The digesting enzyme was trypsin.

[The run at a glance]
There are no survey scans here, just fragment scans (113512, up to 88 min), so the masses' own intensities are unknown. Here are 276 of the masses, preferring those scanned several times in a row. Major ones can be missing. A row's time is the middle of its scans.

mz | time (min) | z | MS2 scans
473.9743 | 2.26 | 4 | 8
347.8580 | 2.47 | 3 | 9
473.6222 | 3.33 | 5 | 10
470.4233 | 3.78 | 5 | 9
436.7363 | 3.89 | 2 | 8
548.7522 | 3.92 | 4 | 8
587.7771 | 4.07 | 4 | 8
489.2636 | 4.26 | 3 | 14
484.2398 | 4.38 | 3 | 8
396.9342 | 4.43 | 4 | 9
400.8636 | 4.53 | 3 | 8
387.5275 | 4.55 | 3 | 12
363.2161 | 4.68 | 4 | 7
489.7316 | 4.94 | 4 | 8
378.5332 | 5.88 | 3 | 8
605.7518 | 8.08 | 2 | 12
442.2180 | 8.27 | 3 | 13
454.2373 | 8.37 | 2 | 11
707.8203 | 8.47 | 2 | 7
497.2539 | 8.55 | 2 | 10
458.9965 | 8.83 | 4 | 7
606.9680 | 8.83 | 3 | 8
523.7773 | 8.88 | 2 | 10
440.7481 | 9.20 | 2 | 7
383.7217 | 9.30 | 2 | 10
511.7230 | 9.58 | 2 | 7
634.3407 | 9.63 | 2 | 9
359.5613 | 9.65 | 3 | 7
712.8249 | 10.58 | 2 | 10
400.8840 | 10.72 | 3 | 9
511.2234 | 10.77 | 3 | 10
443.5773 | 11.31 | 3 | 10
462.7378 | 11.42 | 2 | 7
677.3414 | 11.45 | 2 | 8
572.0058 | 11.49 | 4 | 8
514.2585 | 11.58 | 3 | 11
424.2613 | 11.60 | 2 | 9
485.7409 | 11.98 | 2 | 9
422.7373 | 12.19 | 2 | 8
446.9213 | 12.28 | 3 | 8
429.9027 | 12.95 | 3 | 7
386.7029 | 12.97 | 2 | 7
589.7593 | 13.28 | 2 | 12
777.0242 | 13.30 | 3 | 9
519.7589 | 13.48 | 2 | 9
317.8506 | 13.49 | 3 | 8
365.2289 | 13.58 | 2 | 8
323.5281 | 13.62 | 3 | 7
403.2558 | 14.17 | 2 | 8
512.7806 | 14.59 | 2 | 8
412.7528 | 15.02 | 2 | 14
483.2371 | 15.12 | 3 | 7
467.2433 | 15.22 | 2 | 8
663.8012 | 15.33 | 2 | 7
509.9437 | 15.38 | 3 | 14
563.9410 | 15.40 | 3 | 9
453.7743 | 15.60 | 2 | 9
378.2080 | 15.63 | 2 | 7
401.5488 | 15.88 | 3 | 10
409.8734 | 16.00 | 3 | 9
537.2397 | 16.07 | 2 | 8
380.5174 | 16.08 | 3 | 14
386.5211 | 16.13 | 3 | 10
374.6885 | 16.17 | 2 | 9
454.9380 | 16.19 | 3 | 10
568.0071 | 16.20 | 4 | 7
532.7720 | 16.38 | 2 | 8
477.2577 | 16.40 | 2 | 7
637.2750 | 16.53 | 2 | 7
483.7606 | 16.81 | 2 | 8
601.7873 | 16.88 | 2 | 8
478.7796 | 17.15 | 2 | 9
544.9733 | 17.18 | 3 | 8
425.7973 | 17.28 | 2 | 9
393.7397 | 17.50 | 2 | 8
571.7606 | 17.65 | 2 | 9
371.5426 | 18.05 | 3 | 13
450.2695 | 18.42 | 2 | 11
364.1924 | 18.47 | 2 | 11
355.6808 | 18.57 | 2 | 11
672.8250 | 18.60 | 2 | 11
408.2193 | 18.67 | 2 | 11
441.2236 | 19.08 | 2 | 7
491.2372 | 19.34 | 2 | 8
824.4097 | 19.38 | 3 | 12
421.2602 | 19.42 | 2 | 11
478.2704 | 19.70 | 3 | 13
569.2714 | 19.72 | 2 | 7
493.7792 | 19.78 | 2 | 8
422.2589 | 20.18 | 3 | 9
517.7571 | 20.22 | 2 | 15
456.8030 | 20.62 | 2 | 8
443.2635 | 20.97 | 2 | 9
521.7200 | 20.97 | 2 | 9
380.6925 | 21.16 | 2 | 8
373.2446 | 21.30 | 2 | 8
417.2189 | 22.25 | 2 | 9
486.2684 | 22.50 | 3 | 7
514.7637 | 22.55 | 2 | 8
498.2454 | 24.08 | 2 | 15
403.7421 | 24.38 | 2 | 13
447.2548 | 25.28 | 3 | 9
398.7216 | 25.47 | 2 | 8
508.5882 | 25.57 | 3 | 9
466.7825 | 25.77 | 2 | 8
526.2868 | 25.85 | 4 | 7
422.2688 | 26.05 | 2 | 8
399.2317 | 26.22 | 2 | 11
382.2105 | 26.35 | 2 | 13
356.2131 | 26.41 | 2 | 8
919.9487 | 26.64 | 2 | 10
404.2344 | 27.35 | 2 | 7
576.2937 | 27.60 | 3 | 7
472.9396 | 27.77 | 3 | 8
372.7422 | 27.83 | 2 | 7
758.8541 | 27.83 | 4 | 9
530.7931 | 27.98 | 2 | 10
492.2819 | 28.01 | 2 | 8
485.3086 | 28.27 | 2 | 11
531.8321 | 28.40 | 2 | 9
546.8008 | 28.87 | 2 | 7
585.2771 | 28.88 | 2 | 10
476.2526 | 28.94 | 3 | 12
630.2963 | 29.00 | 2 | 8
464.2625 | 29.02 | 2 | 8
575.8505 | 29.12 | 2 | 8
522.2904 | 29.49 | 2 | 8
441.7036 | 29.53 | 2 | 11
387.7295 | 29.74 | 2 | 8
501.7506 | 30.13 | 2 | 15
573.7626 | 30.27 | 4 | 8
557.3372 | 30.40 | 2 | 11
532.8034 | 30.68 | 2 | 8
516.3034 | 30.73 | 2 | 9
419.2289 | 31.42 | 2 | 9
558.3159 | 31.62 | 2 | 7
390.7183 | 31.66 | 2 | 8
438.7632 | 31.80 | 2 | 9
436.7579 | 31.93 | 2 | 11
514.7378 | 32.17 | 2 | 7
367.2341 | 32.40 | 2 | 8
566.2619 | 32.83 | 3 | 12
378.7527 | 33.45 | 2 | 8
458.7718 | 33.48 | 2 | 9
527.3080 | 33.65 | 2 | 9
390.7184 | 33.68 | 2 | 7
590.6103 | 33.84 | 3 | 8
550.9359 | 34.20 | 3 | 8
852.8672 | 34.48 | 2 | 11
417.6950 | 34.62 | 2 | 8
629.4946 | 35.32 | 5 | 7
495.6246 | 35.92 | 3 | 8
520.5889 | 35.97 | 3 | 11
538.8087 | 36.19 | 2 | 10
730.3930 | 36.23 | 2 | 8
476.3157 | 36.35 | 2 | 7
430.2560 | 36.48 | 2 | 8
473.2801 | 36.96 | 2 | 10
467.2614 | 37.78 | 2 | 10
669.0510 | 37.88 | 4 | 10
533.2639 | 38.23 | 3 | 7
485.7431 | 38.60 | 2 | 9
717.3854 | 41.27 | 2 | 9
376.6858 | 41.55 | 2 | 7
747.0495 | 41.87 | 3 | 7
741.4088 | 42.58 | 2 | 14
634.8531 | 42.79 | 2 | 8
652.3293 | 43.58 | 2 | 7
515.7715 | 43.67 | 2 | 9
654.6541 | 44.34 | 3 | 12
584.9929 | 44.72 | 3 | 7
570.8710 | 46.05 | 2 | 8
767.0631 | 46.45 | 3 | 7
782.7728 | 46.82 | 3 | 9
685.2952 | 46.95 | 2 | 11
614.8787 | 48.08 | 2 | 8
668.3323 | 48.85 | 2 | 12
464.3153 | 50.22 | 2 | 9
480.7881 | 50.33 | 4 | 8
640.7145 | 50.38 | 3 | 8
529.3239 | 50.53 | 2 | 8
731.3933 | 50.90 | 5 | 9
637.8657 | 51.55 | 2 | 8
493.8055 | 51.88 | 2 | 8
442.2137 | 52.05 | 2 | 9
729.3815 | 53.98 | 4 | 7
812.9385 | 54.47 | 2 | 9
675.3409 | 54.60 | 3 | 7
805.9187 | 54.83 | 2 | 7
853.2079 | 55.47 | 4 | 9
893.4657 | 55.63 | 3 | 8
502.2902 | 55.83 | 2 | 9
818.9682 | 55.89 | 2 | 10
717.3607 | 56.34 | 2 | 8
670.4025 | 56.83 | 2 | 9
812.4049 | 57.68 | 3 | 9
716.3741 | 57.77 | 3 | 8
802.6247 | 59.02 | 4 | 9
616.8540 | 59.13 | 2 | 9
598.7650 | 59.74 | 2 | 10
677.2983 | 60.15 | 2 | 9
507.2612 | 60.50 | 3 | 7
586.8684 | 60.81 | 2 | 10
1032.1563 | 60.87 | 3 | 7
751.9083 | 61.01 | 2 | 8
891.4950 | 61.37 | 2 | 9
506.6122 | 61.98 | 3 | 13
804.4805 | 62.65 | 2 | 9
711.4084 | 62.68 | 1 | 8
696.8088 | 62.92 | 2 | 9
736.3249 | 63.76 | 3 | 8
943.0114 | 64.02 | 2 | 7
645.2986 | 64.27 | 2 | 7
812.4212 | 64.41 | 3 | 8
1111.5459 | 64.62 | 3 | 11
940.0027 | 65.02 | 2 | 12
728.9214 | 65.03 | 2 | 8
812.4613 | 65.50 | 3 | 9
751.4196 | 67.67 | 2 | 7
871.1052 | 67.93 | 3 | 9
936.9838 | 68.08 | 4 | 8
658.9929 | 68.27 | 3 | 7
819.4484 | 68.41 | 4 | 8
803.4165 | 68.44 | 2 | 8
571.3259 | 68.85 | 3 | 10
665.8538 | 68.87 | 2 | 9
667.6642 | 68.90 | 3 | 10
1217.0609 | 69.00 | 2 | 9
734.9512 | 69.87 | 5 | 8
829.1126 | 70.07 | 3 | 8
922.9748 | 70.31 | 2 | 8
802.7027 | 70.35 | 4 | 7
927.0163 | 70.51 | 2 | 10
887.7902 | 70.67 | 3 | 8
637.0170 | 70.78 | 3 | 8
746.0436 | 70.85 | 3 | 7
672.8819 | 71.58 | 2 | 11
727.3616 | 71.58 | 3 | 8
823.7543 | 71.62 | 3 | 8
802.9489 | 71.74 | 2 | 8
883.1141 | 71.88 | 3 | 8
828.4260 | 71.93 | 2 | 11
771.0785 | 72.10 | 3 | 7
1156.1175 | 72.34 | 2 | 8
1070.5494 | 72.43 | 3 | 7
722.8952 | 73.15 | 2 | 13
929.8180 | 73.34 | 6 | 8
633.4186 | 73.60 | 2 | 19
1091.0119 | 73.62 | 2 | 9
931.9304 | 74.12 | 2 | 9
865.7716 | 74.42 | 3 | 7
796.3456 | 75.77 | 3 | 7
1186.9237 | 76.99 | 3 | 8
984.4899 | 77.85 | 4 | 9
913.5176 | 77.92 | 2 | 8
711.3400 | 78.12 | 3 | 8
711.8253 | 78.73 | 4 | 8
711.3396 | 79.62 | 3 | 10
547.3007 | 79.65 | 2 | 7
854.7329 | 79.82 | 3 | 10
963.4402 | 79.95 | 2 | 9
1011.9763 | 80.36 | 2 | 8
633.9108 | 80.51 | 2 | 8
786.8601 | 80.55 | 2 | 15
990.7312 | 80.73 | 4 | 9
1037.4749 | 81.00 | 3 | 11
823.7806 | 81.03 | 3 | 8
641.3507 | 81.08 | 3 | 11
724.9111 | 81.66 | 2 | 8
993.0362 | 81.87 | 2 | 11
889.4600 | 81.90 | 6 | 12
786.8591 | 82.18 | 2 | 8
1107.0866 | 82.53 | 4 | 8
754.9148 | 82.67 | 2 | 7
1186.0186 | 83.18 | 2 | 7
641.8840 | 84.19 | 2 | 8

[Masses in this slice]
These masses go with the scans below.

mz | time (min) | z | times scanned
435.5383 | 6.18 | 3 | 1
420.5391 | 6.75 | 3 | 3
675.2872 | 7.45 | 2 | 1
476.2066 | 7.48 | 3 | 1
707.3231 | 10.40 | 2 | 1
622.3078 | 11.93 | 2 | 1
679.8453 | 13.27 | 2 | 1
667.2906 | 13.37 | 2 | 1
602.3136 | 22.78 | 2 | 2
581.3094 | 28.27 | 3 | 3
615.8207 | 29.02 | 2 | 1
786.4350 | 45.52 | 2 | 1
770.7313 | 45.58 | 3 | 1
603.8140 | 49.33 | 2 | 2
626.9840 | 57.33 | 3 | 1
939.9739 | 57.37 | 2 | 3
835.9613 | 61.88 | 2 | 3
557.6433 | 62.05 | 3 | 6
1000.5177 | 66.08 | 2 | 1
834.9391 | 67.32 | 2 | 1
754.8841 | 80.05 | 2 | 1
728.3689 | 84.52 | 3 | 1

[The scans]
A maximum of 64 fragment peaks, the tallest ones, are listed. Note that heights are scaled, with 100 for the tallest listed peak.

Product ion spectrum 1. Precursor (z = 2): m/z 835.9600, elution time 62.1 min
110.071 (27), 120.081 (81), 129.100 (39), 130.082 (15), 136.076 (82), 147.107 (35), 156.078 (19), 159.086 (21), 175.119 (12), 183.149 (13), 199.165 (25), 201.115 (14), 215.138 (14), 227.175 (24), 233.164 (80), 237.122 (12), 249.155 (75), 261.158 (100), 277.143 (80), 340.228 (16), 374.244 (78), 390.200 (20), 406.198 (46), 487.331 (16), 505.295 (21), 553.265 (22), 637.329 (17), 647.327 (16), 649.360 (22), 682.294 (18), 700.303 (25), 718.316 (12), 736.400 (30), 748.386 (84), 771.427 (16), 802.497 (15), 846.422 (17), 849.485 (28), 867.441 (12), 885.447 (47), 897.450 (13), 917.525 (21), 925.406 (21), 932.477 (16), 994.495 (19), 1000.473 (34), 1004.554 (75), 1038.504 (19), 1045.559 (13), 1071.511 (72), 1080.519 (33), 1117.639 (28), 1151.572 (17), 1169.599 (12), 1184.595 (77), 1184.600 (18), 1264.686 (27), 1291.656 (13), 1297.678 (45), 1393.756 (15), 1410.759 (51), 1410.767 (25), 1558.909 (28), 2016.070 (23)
Matches:
- FILLLADHPDFELK (high)
Peak annotations:
110.071 → immonium H
120.081 → immonium F
227.175 → int. IL
233.164 → a2
261.158 → b2
374.244 → b3
390.200 → int. FEL
487.331 → b4
748.386 → y6
867.441 → y7-H2O
885.447 → y7
1000.473 → y8
1071.511 → y9
1184.595 → y10
1297.678 → y11
1410.759 → y12

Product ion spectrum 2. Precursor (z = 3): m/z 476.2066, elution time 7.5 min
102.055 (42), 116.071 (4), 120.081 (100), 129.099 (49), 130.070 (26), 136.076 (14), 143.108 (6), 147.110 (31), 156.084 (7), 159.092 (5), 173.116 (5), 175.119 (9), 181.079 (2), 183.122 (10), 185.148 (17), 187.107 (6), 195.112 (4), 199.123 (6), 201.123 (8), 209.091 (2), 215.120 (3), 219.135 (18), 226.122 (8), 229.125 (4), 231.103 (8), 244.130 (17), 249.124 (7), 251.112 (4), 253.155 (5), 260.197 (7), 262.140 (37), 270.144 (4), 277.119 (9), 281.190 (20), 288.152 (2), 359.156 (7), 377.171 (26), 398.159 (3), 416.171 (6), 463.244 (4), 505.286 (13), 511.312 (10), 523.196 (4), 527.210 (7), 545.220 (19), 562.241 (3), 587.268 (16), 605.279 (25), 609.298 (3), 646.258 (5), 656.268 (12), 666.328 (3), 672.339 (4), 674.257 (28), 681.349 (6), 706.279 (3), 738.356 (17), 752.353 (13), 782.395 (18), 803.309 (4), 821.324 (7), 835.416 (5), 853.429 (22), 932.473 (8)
Matches:
- KDDGEEFEVDDK picked at isotope +1 (high)
Peak annotations:
102.055 → immonium E
120.081 → immonium F
147.110 → y1
226.122 → b2-H2O
244.130 → b2
249.124 → int. EF-CO
262.140 → y2
277.119 → int. EF
359.156 → b3
377.171 → y3
416.171 → b4
527.210 → b5-H2O
545.220 → b5
587.268 → y5-H2O
605.279 → y5
674.257 → b6
752.353 → y6
803.309 → b7-H2O
821.324 → b7

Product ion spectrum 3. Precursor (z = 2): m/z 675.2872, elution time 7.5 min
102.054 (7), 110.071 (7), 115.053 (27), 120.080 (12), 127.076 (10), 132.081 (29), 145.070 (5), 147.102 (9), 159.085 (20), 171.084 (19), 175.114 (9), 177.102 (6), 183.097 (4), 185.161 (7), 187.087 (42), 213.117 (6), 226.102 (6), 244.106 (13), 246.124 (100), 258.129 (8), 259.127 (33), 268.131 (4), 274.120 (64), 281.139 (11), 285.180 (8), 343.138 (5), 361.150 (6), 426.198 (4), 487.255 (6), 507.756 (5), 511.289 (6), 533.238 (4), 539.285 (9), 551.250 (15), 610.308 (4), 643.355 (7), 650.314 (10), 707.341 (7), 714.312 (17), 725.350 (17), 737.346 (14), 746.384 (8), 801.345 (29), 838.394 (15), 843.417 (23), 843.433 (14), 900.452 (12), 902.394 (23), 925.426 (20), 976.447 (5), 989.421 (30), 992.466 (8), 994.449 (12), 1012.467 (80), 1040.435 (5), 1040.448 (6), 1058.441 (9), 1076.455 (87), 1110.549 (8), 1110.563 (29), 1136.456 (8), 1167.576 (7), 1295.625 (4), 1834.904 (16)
Matches:
- SWSSTSYEM[Oxidation]QK (high)
Peak annotations:
102.054 → immonium E
246.124 → a2
274.120 → b2
343.138 → b3-H2O
361.150 → b3
533.238 → y4-H2O
551.250 → y4
650.314 → y5-CH4SO
714.312 → y5
737.346 → y6-CH4SO
801.345 → y6
838.394 → y7-CH4SO
902.394 → y7
925.426 → y8-CH4SO
989.421 → y8
1058.441 → y9-H2O
1076.455 → y9

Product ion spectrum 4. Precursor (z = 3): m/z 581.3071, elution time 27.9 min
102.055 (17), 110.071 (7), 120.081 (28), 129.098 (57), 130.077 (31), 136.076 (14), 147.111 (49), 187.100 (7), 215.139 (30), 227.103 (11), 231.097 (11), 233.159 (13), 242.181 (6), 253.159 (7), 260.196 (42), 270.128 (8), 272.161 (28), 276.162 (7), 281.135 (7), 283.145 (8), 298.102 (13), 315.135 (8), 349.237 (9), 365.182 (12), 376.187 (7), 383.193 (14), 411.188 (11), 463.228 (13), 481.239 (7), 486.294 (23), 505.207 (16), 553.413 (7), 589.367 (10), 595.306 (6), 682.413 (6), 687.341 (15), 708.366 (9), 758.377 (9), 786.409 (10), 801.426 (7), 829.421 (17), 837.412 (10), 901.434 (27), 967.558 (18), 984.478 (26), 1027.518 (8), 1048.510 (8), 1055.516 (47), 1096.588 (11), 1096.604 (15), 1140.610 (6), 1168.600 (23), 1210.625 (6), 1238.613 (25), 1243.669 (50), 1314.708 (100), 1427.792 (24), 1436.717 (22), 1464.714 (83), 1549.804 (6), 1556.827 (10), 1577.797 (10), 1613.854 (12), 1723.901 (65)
Matches:
- QGEIAFEERPVPEIK (high)
Peak annotations:
102.055 → immonium E
120.081 → immonium F
147.111 → y1
227.103 → int. PE
260.196 → y2
298.102 → b3-NH3
315.135 → b3
411.188 → b4-NH3
481.239 → b5-H2O
486.294 → y4
682.413 → y6
967.558 → y8
1096.604 → y9
1238.613 → b11-H2O
1243.669 → y10
1314.708 → y11
1427.792 → y12
1464.714 → b13-H2O
1556.827 → y13
1577.797 → b14-H2O
1613.854 → y14

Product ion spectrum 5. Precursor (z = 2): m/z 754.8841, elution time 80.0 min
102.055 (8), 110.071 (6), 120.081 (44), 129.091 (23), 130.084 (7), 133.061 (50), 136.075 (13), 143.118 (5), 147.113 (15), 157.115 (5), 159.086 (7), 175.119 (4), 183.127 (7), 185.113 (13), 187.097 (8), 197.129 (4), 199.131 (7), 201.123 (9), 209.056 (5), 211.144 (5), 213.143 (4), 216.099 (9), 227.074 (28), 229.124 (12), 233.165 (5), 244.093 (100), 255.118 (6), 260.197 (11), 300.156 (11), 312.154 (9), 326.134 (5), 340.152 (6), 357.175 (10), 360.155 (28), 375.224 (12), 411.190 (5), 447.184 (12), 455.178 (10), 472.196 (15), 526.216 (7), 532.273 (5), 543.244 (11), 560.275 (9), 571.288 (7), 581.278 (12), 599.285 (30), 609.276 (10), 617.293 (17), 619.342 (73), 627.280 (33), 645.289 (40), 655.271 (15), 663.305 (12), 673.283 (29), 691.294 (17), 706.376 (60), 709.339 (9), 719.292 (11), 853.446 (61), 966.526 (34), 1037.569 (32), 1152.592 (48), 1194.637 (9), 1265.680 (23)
Matches:
- DQLDALFSPFDLK (high)
Peak annotations:
120.081 → immonium F
130.084 → y1-NH3
147.113 → y1
216.099 → a2
244.093 → b2
260.197 → y2
300.156 → int. LDA
340.152 → b3-NH3
357.175 → b3
360.155 → int. PFD
375.224 → y3
447.184 → int. SPFD
455.178 → b4-NH3
472.196 → b4
526.216 → b5-NH3
543.244 → b5
619.342 → y5
706.376 → y6
853.446 → y7
966.526 → y8
1037.569 → y9
1152.592 → y10
1265.680 → y11

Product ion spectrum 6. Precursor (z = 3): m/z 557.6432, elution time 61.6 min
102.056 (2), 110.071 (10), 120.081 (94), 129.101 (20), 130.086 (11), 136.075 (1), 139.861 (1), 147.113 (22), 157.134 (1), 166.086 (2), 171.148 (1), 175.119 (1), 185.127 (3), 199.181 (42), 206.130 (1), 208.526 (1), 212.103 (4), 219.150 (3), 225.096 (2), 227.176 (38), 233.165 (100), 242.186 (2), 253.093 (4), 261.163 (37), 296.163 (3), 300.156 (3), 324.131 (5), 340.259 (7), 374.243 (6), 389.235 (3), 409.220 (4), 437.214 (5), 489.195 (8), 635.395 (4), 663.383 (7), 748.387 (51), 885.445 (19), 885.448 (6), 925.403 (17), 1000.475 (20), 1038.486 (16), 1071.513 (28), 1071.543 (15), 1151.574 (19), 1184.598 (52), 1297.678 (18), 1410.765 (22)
The same neutral mass as scan 1, in a different charge state. The peaks in common include scan 1's b3, y6, y7, y8, y9, y10, y11 and y12.
Matches:
- FILLLADHPDFELK (high)
Peak annotations:
102.056 → immonium E
110.071 → immonium H
120.081 → immonium F
129.101 → y1-H2O
130.086 → y1-NH3
147.113 → y1
157.134 → int. LA-CO
185.127 → int. LA
199.181 → int. IL-CO
227.176 → int. IL
233.165 → a2
242.186 → y2-H2O
253.093 → int. DH
261.163 → b2
300.156 → int. LAD
324.131 → int. ADH
340.259 → int. ILL
374.243 → b3
389.235 → y3
437.214 → int. LADH
489.195 → int. PDFE
748.387 → y6
885.448 → y7
1000.475 → y8
1071.513 → y9
1184.598 → y10
1297.678 → y11
1410.765 → y12

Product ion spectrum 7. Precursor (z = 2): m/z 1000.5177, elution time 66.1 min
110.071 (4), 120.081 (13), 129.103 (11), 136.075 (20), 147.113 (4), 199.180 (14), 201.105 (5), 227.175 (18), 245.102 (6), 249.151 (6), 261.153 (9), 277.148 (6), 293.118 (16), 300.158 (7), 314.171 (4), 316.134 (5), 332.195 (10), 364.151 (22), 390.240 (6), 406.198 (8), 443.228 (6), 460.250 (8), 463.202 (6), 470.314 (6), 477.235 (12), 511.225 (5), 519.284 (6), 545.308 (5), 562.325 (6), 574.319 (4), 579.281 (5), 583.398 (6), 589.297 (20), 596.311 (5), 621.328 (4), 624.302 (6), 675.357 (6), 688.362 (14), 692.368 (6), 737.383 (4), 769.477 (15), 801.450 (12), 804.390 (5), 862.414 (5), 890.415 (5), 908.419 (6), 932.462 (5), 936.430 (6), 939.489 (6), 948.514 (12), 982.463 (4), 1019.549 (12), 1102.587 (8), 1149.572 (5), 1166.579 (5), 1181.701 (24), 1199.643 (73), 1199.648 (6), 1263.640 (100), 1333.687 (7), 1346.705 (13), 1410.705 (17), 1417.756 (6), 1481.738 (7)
Matches:
- LLYEAFPM[Oxidation]AFLVEQAGGK (high)
Peak annotations:
120.081 → immonium F
129.103 → y1-H2O
136.075 → immonium Y
147.113 → y1
199.180 → a2
227.175 → b2
261.153 → y3
316.134 → int. PM[Oxidation]A
332.195 → y4
364.151 → int. YEA
390.240 → b3
406.198 → int. LYE
443.228 → y5-NH3
460.250 → y5
463.202 → int. AFPM[Oxidation]
477.235 → int. LYEA
519.284 → b4
589.297 → y6
675.357 → int. PM[Oxidation]AFLV
688.362 → y7
737.383 → b6
801.450 → y8
948.514 → y9
1019.549 → y10
1102.587 → y11-CH4SO
1149.572 → y11-NH3
1166.579 → y11
1199.643 → y12-CH4SO
1263.640 → y12
1346.705 → y13-CH4SO
1410.705 → y13
1481.738 → y14

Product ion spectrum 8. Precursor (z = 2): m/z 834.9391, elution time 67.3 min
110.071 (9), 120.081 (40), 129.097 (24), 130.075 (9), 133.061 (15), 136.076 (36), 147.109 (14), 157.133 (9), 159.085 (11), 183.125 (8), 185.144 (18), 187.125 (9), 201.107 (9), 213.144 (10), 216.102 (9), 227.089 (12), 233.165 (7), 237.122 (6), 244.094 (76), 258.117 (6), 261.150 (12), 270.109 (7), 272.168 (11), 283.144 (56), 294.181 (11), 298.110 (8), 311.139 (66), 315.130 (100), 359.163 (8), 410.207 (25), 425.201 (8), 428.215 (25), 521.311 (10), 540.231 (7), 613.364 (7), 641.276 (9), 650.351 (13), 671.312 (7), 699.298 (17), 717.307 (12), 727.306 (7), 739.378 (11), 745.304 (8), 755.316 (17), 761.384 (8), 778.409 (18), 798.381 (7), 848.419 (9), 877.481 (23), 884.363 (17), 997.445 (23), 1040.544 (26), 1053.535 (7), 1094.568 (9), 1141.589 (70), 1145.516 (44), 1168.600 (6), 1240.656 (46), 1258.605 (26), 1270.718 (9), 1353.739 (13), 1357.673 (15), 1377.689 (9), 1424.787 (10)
Matches: no peptide assigned

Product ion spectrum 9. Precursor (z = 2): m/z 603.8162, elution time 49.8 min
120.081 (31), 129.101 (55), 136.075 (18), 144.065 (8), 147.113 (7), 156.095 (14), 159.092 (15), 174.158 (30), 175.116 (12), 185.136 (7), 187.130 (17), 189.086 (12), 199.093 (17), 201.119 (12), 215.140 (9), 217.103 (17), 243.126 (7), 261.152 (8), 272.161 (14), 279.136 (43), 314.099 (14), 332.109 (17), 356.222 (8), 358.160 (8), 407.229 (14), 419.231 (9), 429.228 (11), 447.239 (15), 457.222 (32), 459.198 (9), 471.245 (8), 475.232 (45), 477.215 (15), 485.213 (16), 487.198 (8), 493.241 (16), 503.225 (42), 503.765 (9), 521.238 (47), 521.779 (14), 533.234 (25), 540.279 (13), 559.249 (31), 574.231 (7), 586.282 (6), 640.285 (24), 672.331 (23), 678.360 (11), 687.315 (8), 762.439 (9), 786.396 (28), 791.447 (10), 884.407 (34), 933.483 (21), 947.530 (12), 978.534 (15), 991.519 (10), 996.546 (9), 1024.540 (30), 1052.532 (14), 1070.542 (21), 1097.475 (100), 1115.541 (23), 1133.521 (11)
Matches:
- DTDLELLKPY (fairly high)
Peak annotations:
136.075 → immonium Y
189.086 → a2
279.136 → y2
314.099 → b3-H2O
332.109 → b3
407.229 → y3
574.231 → b5
687.315 → b6
762.439 → y6

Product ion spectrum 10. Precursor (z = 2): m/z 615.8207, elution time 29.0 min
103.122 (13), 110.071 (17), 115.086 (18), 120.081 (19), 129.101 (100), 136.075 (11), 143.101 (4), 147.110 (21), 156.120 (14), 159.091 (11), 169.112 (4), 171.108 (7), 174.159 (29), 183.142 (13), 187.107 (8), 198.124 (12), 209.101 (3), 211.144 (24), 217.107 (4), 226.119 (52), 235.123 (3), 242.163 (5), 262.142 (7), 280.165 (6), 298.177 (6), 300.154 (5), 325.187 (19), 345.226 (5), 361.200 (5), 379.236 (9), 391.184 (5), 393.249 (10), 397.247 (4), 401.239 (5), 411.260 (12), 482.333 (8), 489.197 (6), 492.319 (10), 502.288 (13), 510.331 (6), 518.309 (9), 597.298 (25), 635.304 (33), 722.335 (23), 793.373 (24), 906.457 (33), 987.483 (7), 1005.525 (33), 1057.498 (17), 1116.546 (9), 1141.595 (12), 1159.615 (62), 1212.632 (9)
Matches:
- PQVLASPFEDK (high)
Peak annotations:
120.081 → immonium F
129.101 → y1-H2O
198.124 → a2
226.119 → b2
262.142 → y2
325.187 → b3
391.184 → y3
489.197 → int. PFED
635.304 → y5
722.335 → y6
793.373 → y7
906.457 → y8
1005.525 → y9

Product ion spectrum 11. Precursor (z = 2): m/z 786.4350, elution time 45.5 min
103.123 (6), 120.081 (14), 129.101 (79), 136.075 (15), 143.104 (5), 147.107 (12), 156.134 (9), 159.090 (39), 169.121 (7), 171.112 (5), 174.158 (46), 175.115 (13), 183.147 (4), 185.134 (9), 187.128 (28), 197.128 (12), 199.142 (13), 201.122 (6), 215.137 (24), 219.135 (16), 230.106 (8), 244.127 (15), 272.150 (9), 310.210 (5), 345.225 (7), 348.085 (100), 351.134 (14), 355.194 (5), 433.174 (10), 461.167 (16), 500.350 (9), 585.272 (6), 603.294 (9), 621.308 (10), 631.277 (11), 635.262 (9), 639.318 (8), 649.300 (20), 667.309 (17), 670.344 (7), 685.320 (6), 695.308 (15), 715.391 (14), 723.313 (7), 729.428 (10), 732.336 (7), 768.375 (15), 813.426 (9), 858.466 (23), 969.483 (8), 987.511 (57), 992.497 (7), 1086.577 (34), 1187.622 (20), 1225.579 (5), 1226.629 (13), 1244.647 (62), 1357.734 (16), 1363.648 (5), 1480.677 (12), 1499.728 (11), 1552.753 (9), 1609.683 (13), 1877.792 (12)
Matches:
- ITIGTVEENDVLIR (high)
Peak annotations:
197.128 → b2-H2O
215.137 → b2
310.210 → b3-H2O
500.350 → y4
729.428 → y6
858.466 → y7
987.511 → y8
1086.577 → y9
1187.622 → y10
1226.629 → y11-H2O
1244.647 → y11
1357.734 → y12

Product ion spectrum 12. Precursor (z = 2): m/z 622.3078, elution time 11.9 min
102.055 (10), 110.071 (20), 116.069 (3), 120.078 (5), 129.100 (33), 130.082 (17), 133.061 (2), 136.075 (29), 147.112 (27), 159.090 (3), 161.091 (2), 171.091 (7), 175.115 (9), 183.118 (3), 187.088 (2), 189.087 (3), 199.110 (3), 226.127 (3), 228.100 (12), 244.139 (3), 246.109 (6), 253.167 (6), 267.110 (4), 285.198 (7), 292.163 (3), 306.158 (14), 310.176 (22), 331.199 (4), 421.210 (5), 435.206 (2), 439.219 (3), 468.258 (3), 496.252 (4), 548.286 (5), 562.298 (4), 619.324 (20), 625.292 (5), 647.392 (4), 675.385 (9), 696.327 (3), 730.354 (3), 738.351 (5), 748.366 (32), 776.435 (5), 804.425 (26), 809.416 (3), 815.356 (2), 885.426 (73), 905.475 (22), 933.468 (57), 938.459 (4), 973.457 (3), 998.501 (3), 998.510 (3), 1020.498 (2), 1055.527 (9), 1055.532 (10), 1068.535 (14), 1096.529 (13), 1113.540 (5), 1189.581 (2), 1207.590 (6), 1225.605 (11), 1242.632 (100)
Matches:
- STGIHEALEMR (high)
Peak annotations:
102.055 → immonium E
110.071 → immonium H
161.091 → a2
189.087 → b2
228.100 → b3-H2O
246.109 → b3
306.158 → y2
435.206 → y3
468.258 → a5
496.252 → b5
548.286 → y4
619.324 → y5
625.292 → b6
696.327 → b7
730.354 → y6-H2O
748.366 → y6
809.416 → b8
885.426 → y7
938.459 → b9
998.510 → y8
1055.532 → y9

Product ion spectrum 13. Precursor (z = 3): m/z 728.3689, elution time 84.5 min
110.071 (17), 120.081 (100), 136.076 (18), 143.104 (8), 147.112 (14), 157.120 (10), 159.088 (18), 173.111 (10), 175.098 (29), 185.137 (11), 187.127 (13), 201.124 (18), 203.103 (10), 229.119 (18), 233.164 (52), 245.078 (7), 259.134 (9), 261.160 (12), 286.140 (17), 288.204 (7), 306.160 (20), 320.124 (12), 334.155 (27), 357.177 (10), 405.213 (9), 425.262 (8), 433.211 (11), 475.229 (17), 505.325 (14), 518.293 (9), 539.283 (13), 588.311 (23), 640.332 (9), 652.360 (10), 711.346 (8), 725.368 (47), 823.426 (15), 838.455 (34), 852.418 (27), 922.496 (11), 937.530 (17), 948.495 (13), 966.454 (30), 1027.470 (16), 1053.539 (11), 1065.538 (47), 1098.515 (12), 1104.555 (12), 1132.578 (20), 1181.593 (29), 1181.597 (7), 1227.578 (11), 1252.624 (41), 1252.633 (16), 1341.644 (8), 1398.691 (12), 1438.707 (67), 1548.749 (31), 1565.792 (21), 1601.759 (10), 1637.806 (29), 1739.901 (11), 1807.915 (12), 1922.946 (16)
Matches:
- IFDGLAQWADEVIHLQDGR (high)
Peak annotations:
110.071 → immonium H
120.081 → immonium F
201.124 → int. EV-CO
229.119 → int. EV
233.164 → a2
245.078 → int. DE
261.160 → b2
286.140 → int. DGL
320.124 → int. FDG
357.177 → int. LQD
405.213 → a4
433.211 → b4
475.229 → y4
588.311 → y5
711.346 → y12-NH3++
725.368 → y6
838.455 → y7
937.530 → y8
1181.593 → y10
1252.624 → y11
1438.707 → y12
1548.749 → y13-H2O
1637.806 → y14
1807.915 → y16
1922.946 → y17

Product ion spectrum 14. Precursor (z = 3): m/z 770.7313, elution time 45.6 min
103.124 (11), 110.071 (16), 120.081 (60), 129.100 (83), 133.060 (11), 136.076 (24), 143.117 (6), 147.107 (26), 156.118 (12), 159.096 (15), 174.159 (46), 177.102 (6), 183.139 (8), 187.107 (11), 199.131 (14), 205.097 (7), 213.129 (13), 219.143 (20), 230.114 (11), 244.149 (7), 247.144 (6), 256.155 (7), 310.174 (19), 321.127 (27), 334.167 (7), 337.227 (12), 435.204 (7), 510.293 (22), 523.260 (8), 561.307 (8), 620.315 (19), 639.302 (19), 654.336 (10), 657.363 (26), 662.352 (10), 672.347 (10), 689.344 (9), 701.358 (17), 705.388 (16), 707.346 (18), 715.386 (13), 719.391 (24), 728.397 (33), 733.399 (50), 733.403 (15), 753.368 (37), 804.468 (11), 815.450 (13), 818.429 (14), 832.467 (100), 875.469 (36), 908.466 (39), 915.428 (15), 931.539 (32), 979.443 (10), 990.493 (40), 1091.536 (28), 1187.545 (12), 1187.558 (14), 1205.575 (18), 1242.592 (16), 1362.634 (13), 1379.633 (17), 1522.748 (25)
Matches:
- LPVHNTAVVSSNTDFAFSLYK (high)
Peak annotations:
110.071 → immonium H
120.081 → immonium F
136.076 → immonium Y
187.107 → int. VS
310.174 → y2
510.293 → y4
561.307 → b5
620.315 → int. PVHNTA
657.363 → y5
662.352 → b6
715.386 → b7-H2O
728.397 → y6
733.399 → b7
804.468 → a8
815.450 → b8-NH3
832.467 → b8
875.469 → y7
931.539 → b9
990.493 → y8
1091.536 → y9
1187.558 → y10-H2O
1205.575 → y10
1362.634 → y12-NH3
1379.633 → y12

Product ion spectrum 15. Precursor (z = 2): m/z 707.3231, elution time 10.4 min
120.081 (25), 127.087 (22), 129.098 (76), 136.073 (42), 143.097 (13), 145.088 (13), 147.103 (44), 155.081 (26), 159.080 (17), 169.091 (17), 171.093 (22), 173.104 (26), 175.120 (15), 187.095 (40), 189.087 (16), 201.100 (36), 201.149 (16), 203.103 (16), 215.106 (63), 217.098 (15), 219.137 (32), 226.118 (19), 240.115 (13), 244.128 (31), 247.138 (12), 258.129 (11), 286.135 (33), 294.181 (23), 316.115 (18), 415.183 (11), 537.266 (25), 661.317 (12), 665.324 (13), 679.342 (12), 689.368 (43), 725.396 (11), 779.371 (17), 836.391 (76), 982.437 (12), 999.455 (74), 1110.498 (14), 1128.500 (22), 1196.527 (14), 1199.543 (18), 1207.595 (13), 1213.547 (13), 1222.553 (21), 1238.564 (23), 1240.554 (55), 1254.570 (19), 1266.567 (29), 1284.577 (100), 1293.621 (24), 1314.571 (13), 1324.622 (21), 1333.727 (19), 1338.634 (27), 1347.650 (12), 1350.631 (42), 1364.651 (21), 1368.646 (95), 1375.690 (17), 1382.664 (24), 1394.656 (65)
Matches:
- VDAEYGNQGADFK (fairly high)
Peak annotations:
120.081 → immonium F
136.073 → immonium Y
215.106 → b2
286.135 → b3
294.181 → y2
316.115 → int. DAE
415.183 → b4
537.266 → y5
665.324 → y6
779.371 → y7
836.391 → y8
982.437 → y9-NH3
999.455 → y9
1110.498 → y10-H2O
1128.500 → y10
1199.543 → y11
1314.571 → y12

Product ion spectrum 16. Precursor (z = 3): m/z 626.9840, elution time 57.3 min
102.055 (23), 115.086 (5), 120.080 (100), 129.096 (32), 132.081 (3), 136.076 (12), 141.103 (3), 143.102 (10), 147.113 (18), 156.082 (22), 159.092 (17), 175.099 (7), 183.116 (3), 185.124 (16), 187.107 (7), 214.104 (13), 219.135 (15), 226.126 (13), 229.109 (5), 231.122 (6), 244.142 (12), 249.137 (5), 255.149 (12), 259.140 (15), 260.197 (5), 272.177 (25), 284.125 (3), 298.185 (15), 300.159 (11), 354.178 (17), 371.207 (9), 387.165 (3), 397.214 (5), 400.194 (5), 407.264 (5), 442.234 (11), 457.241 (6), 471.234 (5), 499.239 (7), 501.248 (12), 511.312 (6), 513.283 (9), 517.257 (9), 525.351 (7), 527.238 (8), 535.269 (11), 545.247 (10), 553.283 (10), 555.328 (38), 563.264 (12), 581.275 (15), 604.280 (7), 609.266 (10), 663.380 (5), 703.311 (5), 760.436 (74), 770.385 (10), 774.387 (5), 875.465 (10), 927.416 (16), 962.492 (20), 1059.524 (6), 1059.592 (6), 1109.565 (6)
Matches:
- WIAAAQEFSDPQQFLK (high)
Peak annotations:
102.055 → immonium E
120.080 → immonium F
147.113 → y1
159.092 → immonium W
260.197 → y2
272.177 → a2
354.178 → int. PQQ
371.207 → b3
407.264 → y3
501.248 → int. PQQF
513.283 → b5
663.380 → y5
760.436 → y6
770.385 → b7
875.465 → y7
962.492 → y8
1109.565 → y9

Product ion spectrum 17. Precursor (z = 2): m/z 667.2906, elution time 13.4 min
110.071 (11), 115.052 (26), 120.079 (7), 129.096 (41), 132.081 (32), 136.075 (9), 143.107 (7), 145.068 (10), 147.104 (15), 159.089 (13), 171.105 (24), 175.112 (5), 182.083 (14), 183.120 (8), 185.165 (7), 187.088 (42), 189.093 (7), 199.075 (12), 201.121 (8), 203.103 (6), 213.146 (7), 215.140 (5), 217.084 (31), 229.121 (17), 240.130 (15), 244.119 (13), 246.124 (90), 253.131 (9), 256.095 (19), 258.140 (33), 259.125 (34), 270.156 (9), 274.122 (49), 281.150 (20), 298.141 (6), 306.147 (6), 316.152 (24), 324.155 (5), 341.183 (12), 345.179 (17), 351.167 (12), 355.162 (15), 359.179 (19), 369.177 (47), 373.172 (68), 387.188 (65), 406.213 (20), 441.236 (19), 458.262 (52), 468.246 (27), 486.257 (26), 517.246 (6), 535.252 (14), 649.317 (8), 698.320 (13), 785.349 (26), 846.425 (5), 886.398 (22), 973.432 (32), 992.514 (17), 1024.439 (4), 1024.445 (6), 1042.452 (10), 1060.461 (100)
Relative to scan 3, this peptide measures about 15.99 Da lighter. The peaks in common include that scan's b2. Shifted by that mass: scan 3's y4 to 535.252, y5 to 698.320, y6 to 785.349, y7 to 886.398, y8 to 973.432.
Matches:
- SWSSTSYEMQK (high)
Peak annotations:
136.075 → immonium Y
159.089 → immonium W
246.124 → a2
274.122 → b2
406.213 → y3
517.246 → y4-H2O
535.252 → y4
698.320 → y5
785.349 → y6
886.398 → y7
973.432 → y8
1042.452 → y9-H2O
1060.461 → y9

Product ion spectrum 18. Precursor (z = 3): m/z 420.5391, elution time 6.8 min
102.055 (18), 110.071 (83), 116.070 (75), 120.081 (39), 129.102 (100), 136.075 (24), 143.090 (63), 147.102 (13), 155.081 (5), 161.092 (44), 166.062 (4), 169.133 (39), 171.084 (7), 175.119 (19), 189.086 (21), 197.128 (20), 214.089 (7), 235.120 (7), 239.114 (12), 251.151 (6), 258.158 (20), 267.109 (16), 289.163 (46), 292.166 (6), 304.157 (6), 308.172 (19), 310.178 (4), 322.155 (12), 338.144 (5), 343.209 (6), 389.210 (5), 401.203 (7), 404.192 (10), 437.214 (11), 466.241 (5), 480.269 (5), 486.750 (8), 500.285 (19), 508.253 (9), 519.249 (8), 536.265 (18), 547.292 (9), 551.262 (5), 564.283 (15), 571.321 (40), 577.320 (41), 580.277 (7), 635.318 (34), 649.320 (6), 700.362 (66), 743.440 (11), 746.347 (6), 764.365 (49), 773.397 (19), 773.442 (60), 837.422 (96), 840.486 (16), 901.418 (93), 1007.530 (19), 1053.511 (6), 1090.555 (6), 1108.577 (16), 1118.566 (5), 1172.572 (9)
Against scan 12, this peptide measures about 15.99 Da heavier. The peaks in common include that scan's b2. Moved by the same mass: that scan's y2 to 322.155, y4 to 564.283, y5 to 635.318, y6 to 764.365, y7 to 901.418.
Matches:
- STGIHEALEM[Oxidation]R (high)
Peak annotations:
102.055 → immonium E
110.071 → immonium H
161.092 → a2
175.119 → y1
189.086 → b2
258.158 → y2-CH4SO
308.172 → int. GIH
322.155 → y2
338.144 → int. HEA
437.214 → int. GIHE
500.285 → y4-CH4SO
536.265 → y9++
564.283 → y4
571.321 → y5-CH4SO
635.318 → y5
700.362 → y6-CH4SO
746.347 → y6-H2O
764.365 → y6
837.422 → y7-CH4SO
901.418 → y7
1007.530 → y9-CH4SO
1053.511 → y9-H2O
1108.577 → y10-CH4SO
1172.572 → y10

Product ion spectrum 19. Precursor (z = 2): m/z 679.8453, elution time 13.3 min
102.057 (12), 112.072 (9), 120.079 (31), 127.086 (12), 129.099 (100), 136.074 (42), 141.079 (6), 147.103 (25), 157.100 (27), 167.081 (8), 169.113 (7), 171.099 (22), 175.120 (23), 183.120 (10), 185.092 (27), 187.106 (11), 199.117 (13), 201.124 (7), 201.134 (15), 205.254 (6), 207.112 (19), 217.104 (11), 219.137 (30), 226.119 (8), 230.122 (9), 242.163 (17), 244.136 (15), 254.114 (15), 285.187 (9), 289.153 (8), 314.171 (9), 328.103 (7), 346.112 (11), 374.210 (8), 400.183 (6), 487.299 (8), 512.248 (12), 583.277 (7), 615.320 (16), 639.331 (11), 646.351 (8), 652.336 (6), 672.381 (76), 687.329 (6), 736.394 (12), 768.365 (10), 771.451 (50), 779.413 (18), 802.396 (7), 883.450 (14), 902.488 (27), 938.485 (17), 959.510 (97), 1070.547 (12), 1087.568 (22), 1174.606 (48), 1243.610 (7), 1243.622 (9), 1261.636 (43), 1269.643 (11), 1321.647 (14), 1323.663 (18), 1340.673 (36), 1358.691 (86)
Matches:
- PSSQGMVGQLQAR (high)
Peak annotations:
167.081 → b2-H2O
175.120 → y1
185.092 → b2
254.114 → b3-H2O
374.210 → y3
400.183 → b4
487.299 → y4
672.381 → y6
771.451 → y7
902.488 → y8
959.510 → y9
1070.547 → y10-NH3
1087.568 → y10
1174.606 → y11
1243.622 → y12-H2O
1261.636 → y12
1358.691 → p

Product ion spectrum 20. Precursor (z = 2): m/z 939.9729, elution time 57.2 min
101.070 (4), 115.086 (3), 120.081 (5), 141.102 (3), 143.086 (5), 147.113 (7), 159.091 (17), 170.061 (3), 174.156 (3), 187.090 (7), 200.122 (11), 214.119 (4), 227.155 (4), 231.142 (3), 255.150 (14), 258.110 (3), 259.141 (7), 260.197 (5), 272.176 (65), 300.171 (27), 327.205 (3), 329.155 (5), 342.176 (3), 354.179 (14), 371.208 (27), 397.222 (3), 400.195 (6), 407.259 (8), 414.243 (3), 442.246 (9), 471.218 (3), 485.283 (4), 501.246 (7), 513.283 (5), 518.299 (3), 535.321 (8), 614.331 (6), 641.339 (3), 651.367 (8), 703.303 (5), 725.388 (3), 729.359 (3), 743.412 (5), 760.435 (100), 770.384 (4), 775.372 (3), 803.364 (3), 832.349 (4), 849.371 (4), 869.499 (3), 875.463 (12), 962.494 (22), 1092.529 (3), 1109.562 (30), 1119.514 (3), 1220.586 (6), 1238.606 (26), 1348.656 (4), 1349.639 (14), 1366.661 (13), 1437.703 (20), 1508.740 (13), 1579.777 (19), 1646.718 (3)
Same neutral mass as scan 16, at another charge and at about the same time. The peaks in common include that scan's b5, b7, y1, y2, y6, y7, y8 and y9.
Matches:
- WIAAAQEFSDPQQFLK (high)
Peak annotations:
101.070 → immonium Q
120.081 → immonium F
147.113 → y1
159.091 → immonium W
214.119 → int. AAA
258.110 → int. QE
260.197 → y2
272.176 → a2
300.171 → b2
327.205 → int. IAAA
342.176 → int. AAAQ
354.179 → int. PQQ
371.208 → b3
442.246 → b4
501.246 → int. PQQF
513.283 → b5
518.299 → y4-NH3
535.321 → y4
614.331 → int. PQQFL
641.339 → b6
743.412 → y6-NH3
760.435 → y6
770.384 → b7
875.463 → y7
962.494 → y8
1092.529 → y9-NH3
1109.562 → y9
1119.514 → b10
1220.586 → y10-H2O
1238.606 → y10
1348.656 → y11-H2O
1349.639 → y11-NH3
1366.661 → y11
1437.703 → y12
1508.740 → y13
1579.777 → y14

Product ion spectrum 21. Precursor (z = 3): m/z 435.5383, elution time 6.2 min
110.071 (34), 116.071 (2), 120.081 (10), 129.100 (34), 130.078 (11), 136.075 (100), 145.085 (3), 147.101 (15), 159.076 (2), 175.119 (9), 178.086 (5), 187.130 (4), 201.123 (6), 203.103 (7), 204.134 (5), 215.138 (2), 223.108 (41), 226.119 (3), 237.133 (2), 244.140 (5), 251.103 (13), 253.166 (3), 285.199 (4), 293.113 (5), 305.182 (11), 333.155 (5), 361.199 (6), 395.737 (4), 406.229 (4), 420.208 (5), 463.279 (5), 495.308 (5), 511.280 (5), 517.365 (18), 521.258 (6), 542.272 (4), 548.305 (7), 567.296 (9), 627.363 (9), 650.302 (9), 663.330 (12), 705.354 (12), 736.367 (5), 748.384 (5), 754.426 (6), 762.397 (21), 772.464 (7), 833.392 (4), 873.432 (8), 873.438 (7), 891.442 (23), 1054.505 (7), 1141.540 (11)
Matches:
- YSYEVDKDTGK (high)
Peak annotations:
136.075 → immonium Y
159.076 → int. TG
204.134 → y2
223.108 → a2
251.103 → b2
293.113 → int. YE
305.182 → y3
420.208 → y4
548.305 → y5
663.330 → y6
762.397 → y7
873.432 → y8-H2O
891.442 → y8
1054.505 → y9
1141.540 → y10

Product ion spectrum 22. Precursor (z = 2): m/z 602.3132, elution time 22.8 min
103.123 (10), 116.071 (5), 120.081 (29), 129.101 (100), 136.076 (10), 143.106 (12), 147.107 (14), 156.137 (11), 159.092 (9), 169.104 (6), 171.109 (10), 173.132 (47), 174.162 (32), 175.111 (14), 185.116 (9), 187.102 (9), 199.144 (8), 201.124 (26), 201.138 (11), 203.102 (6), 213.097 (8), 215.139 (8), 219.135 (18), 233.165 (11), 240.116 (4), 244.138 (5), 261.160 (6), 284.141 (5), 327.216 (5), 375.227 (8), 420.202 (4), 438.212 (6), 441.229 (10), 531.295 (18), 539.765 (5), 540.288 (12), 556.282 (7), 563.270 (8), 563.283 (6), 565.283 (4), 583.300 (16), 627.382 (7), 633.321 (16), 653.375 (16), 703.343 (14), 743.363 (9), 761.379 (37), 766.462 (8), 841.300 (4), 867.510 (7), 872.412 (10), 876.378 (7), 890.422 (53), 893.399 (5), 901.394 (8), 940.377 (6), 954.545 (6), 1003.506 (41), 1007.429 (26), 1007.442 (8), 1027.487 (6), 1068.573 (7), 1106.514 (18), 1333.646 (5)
Matches:
- SLLEQEESLR (fairly high)
Peak annotations:
201.124 → b2
633.321 → y5
743.363 → y6-H2O
761.379 → y6
872.412 → y7-H2O
890.422 → y7
1003.506 → y8
Apparently also in the isolation window: HRGPDWSGNVVQNSTILVHER (4+), giving y4 540.288, b5 563.270, y5 653.375, y6 766.462, y7 867.510, b8 893.399, b9 1007.442, y9 1068.573, b10 1106.514, b12 1333.646

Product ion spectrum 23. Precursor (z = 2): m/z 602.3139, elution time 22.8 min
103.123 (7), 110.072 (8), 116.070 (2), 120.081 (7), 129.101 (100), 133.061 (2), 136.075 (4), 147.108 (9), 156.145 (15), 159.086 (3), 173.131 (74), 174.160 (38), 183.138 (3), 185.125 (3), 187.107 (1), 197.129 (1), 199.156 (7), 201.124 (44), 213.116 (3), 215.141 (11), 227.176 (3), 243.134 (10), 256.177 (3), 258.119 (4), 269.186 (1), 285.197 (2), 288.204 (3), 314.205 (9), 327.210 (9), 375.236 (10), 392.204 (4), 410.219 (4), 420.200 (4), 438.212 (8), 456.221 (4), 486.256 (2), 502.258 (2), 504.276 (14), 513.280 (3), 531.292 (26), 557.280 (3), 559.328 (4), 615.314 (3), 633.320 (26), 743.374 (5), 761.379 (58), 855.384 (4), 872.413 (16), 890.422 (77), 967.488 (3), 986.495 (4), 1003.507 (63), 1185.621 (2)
Same precursor as scan 22 and at about the same time. The peaks in common include scan 22's b2, y5, y6, y7 and y8.
Matches:
- SLLEQEESLR (high)
Peak annotations:
173.131 → a2
201.124 → b2
215.141 → int. LE-CO
227.176 → int. LL
243.134 → int. LE
288.204 → y2
314.205 → b3
375.236 → y3
502.258 → y8++
504.276 → y4
615.314 → y5-H2O
633.320 → y5
743.374 → y6-H2O
761.379 → y6
872.413 → y7-H2O
890.422 → y7
1003.507 → y8

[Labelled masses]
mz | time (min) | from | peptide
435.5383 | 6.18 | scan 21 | YSYEVDKDTGK
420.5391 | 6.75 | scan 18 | STGIHEALEM[Oxidation]R
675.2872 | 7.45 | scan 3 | SWSSTSYEM[Oxidation]QK
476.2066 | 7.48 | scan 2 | KDDGEEFEVDDK picked at isotope +1
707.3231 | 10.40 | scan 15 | VDAEYGNQGADFK
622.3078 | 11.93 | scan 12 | STGIHEALEMR
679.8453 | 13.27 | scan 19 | PSSQGMVGQLQAR
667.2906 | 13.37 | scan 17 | SWSSTSYEMQK
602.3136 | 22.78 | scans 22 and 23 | SLLEQEESLR
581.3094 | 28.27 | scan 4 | QGEIAFEERPVPEIK
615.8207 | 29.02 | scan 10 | PQVLASPFEDK
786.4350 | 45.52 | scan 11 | ITIGTVEENDVLIR
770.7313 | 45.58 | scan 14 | LPVHNTAVVSSNTDFAFSLYK
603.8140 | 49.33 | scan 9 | DTDLELLKPY
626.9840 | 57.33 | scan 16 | WIAAAQEFSDPQQFLK
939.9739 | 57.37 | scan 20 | WIAAAQEFSDPQQFLK
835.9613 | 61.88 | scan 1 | FILLLADHPDFELK
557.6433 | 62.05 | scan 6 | FILLLADHPDFELK
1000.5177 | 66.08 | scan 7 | LLYEAFPM[Oxidation]AFLVEQAGGK
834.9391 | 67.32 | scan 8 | not assigned
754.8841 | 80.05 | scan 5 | DQLDALFSPFDLK
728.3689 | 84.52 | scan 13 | IFDGLAQWADEVIHLQDGR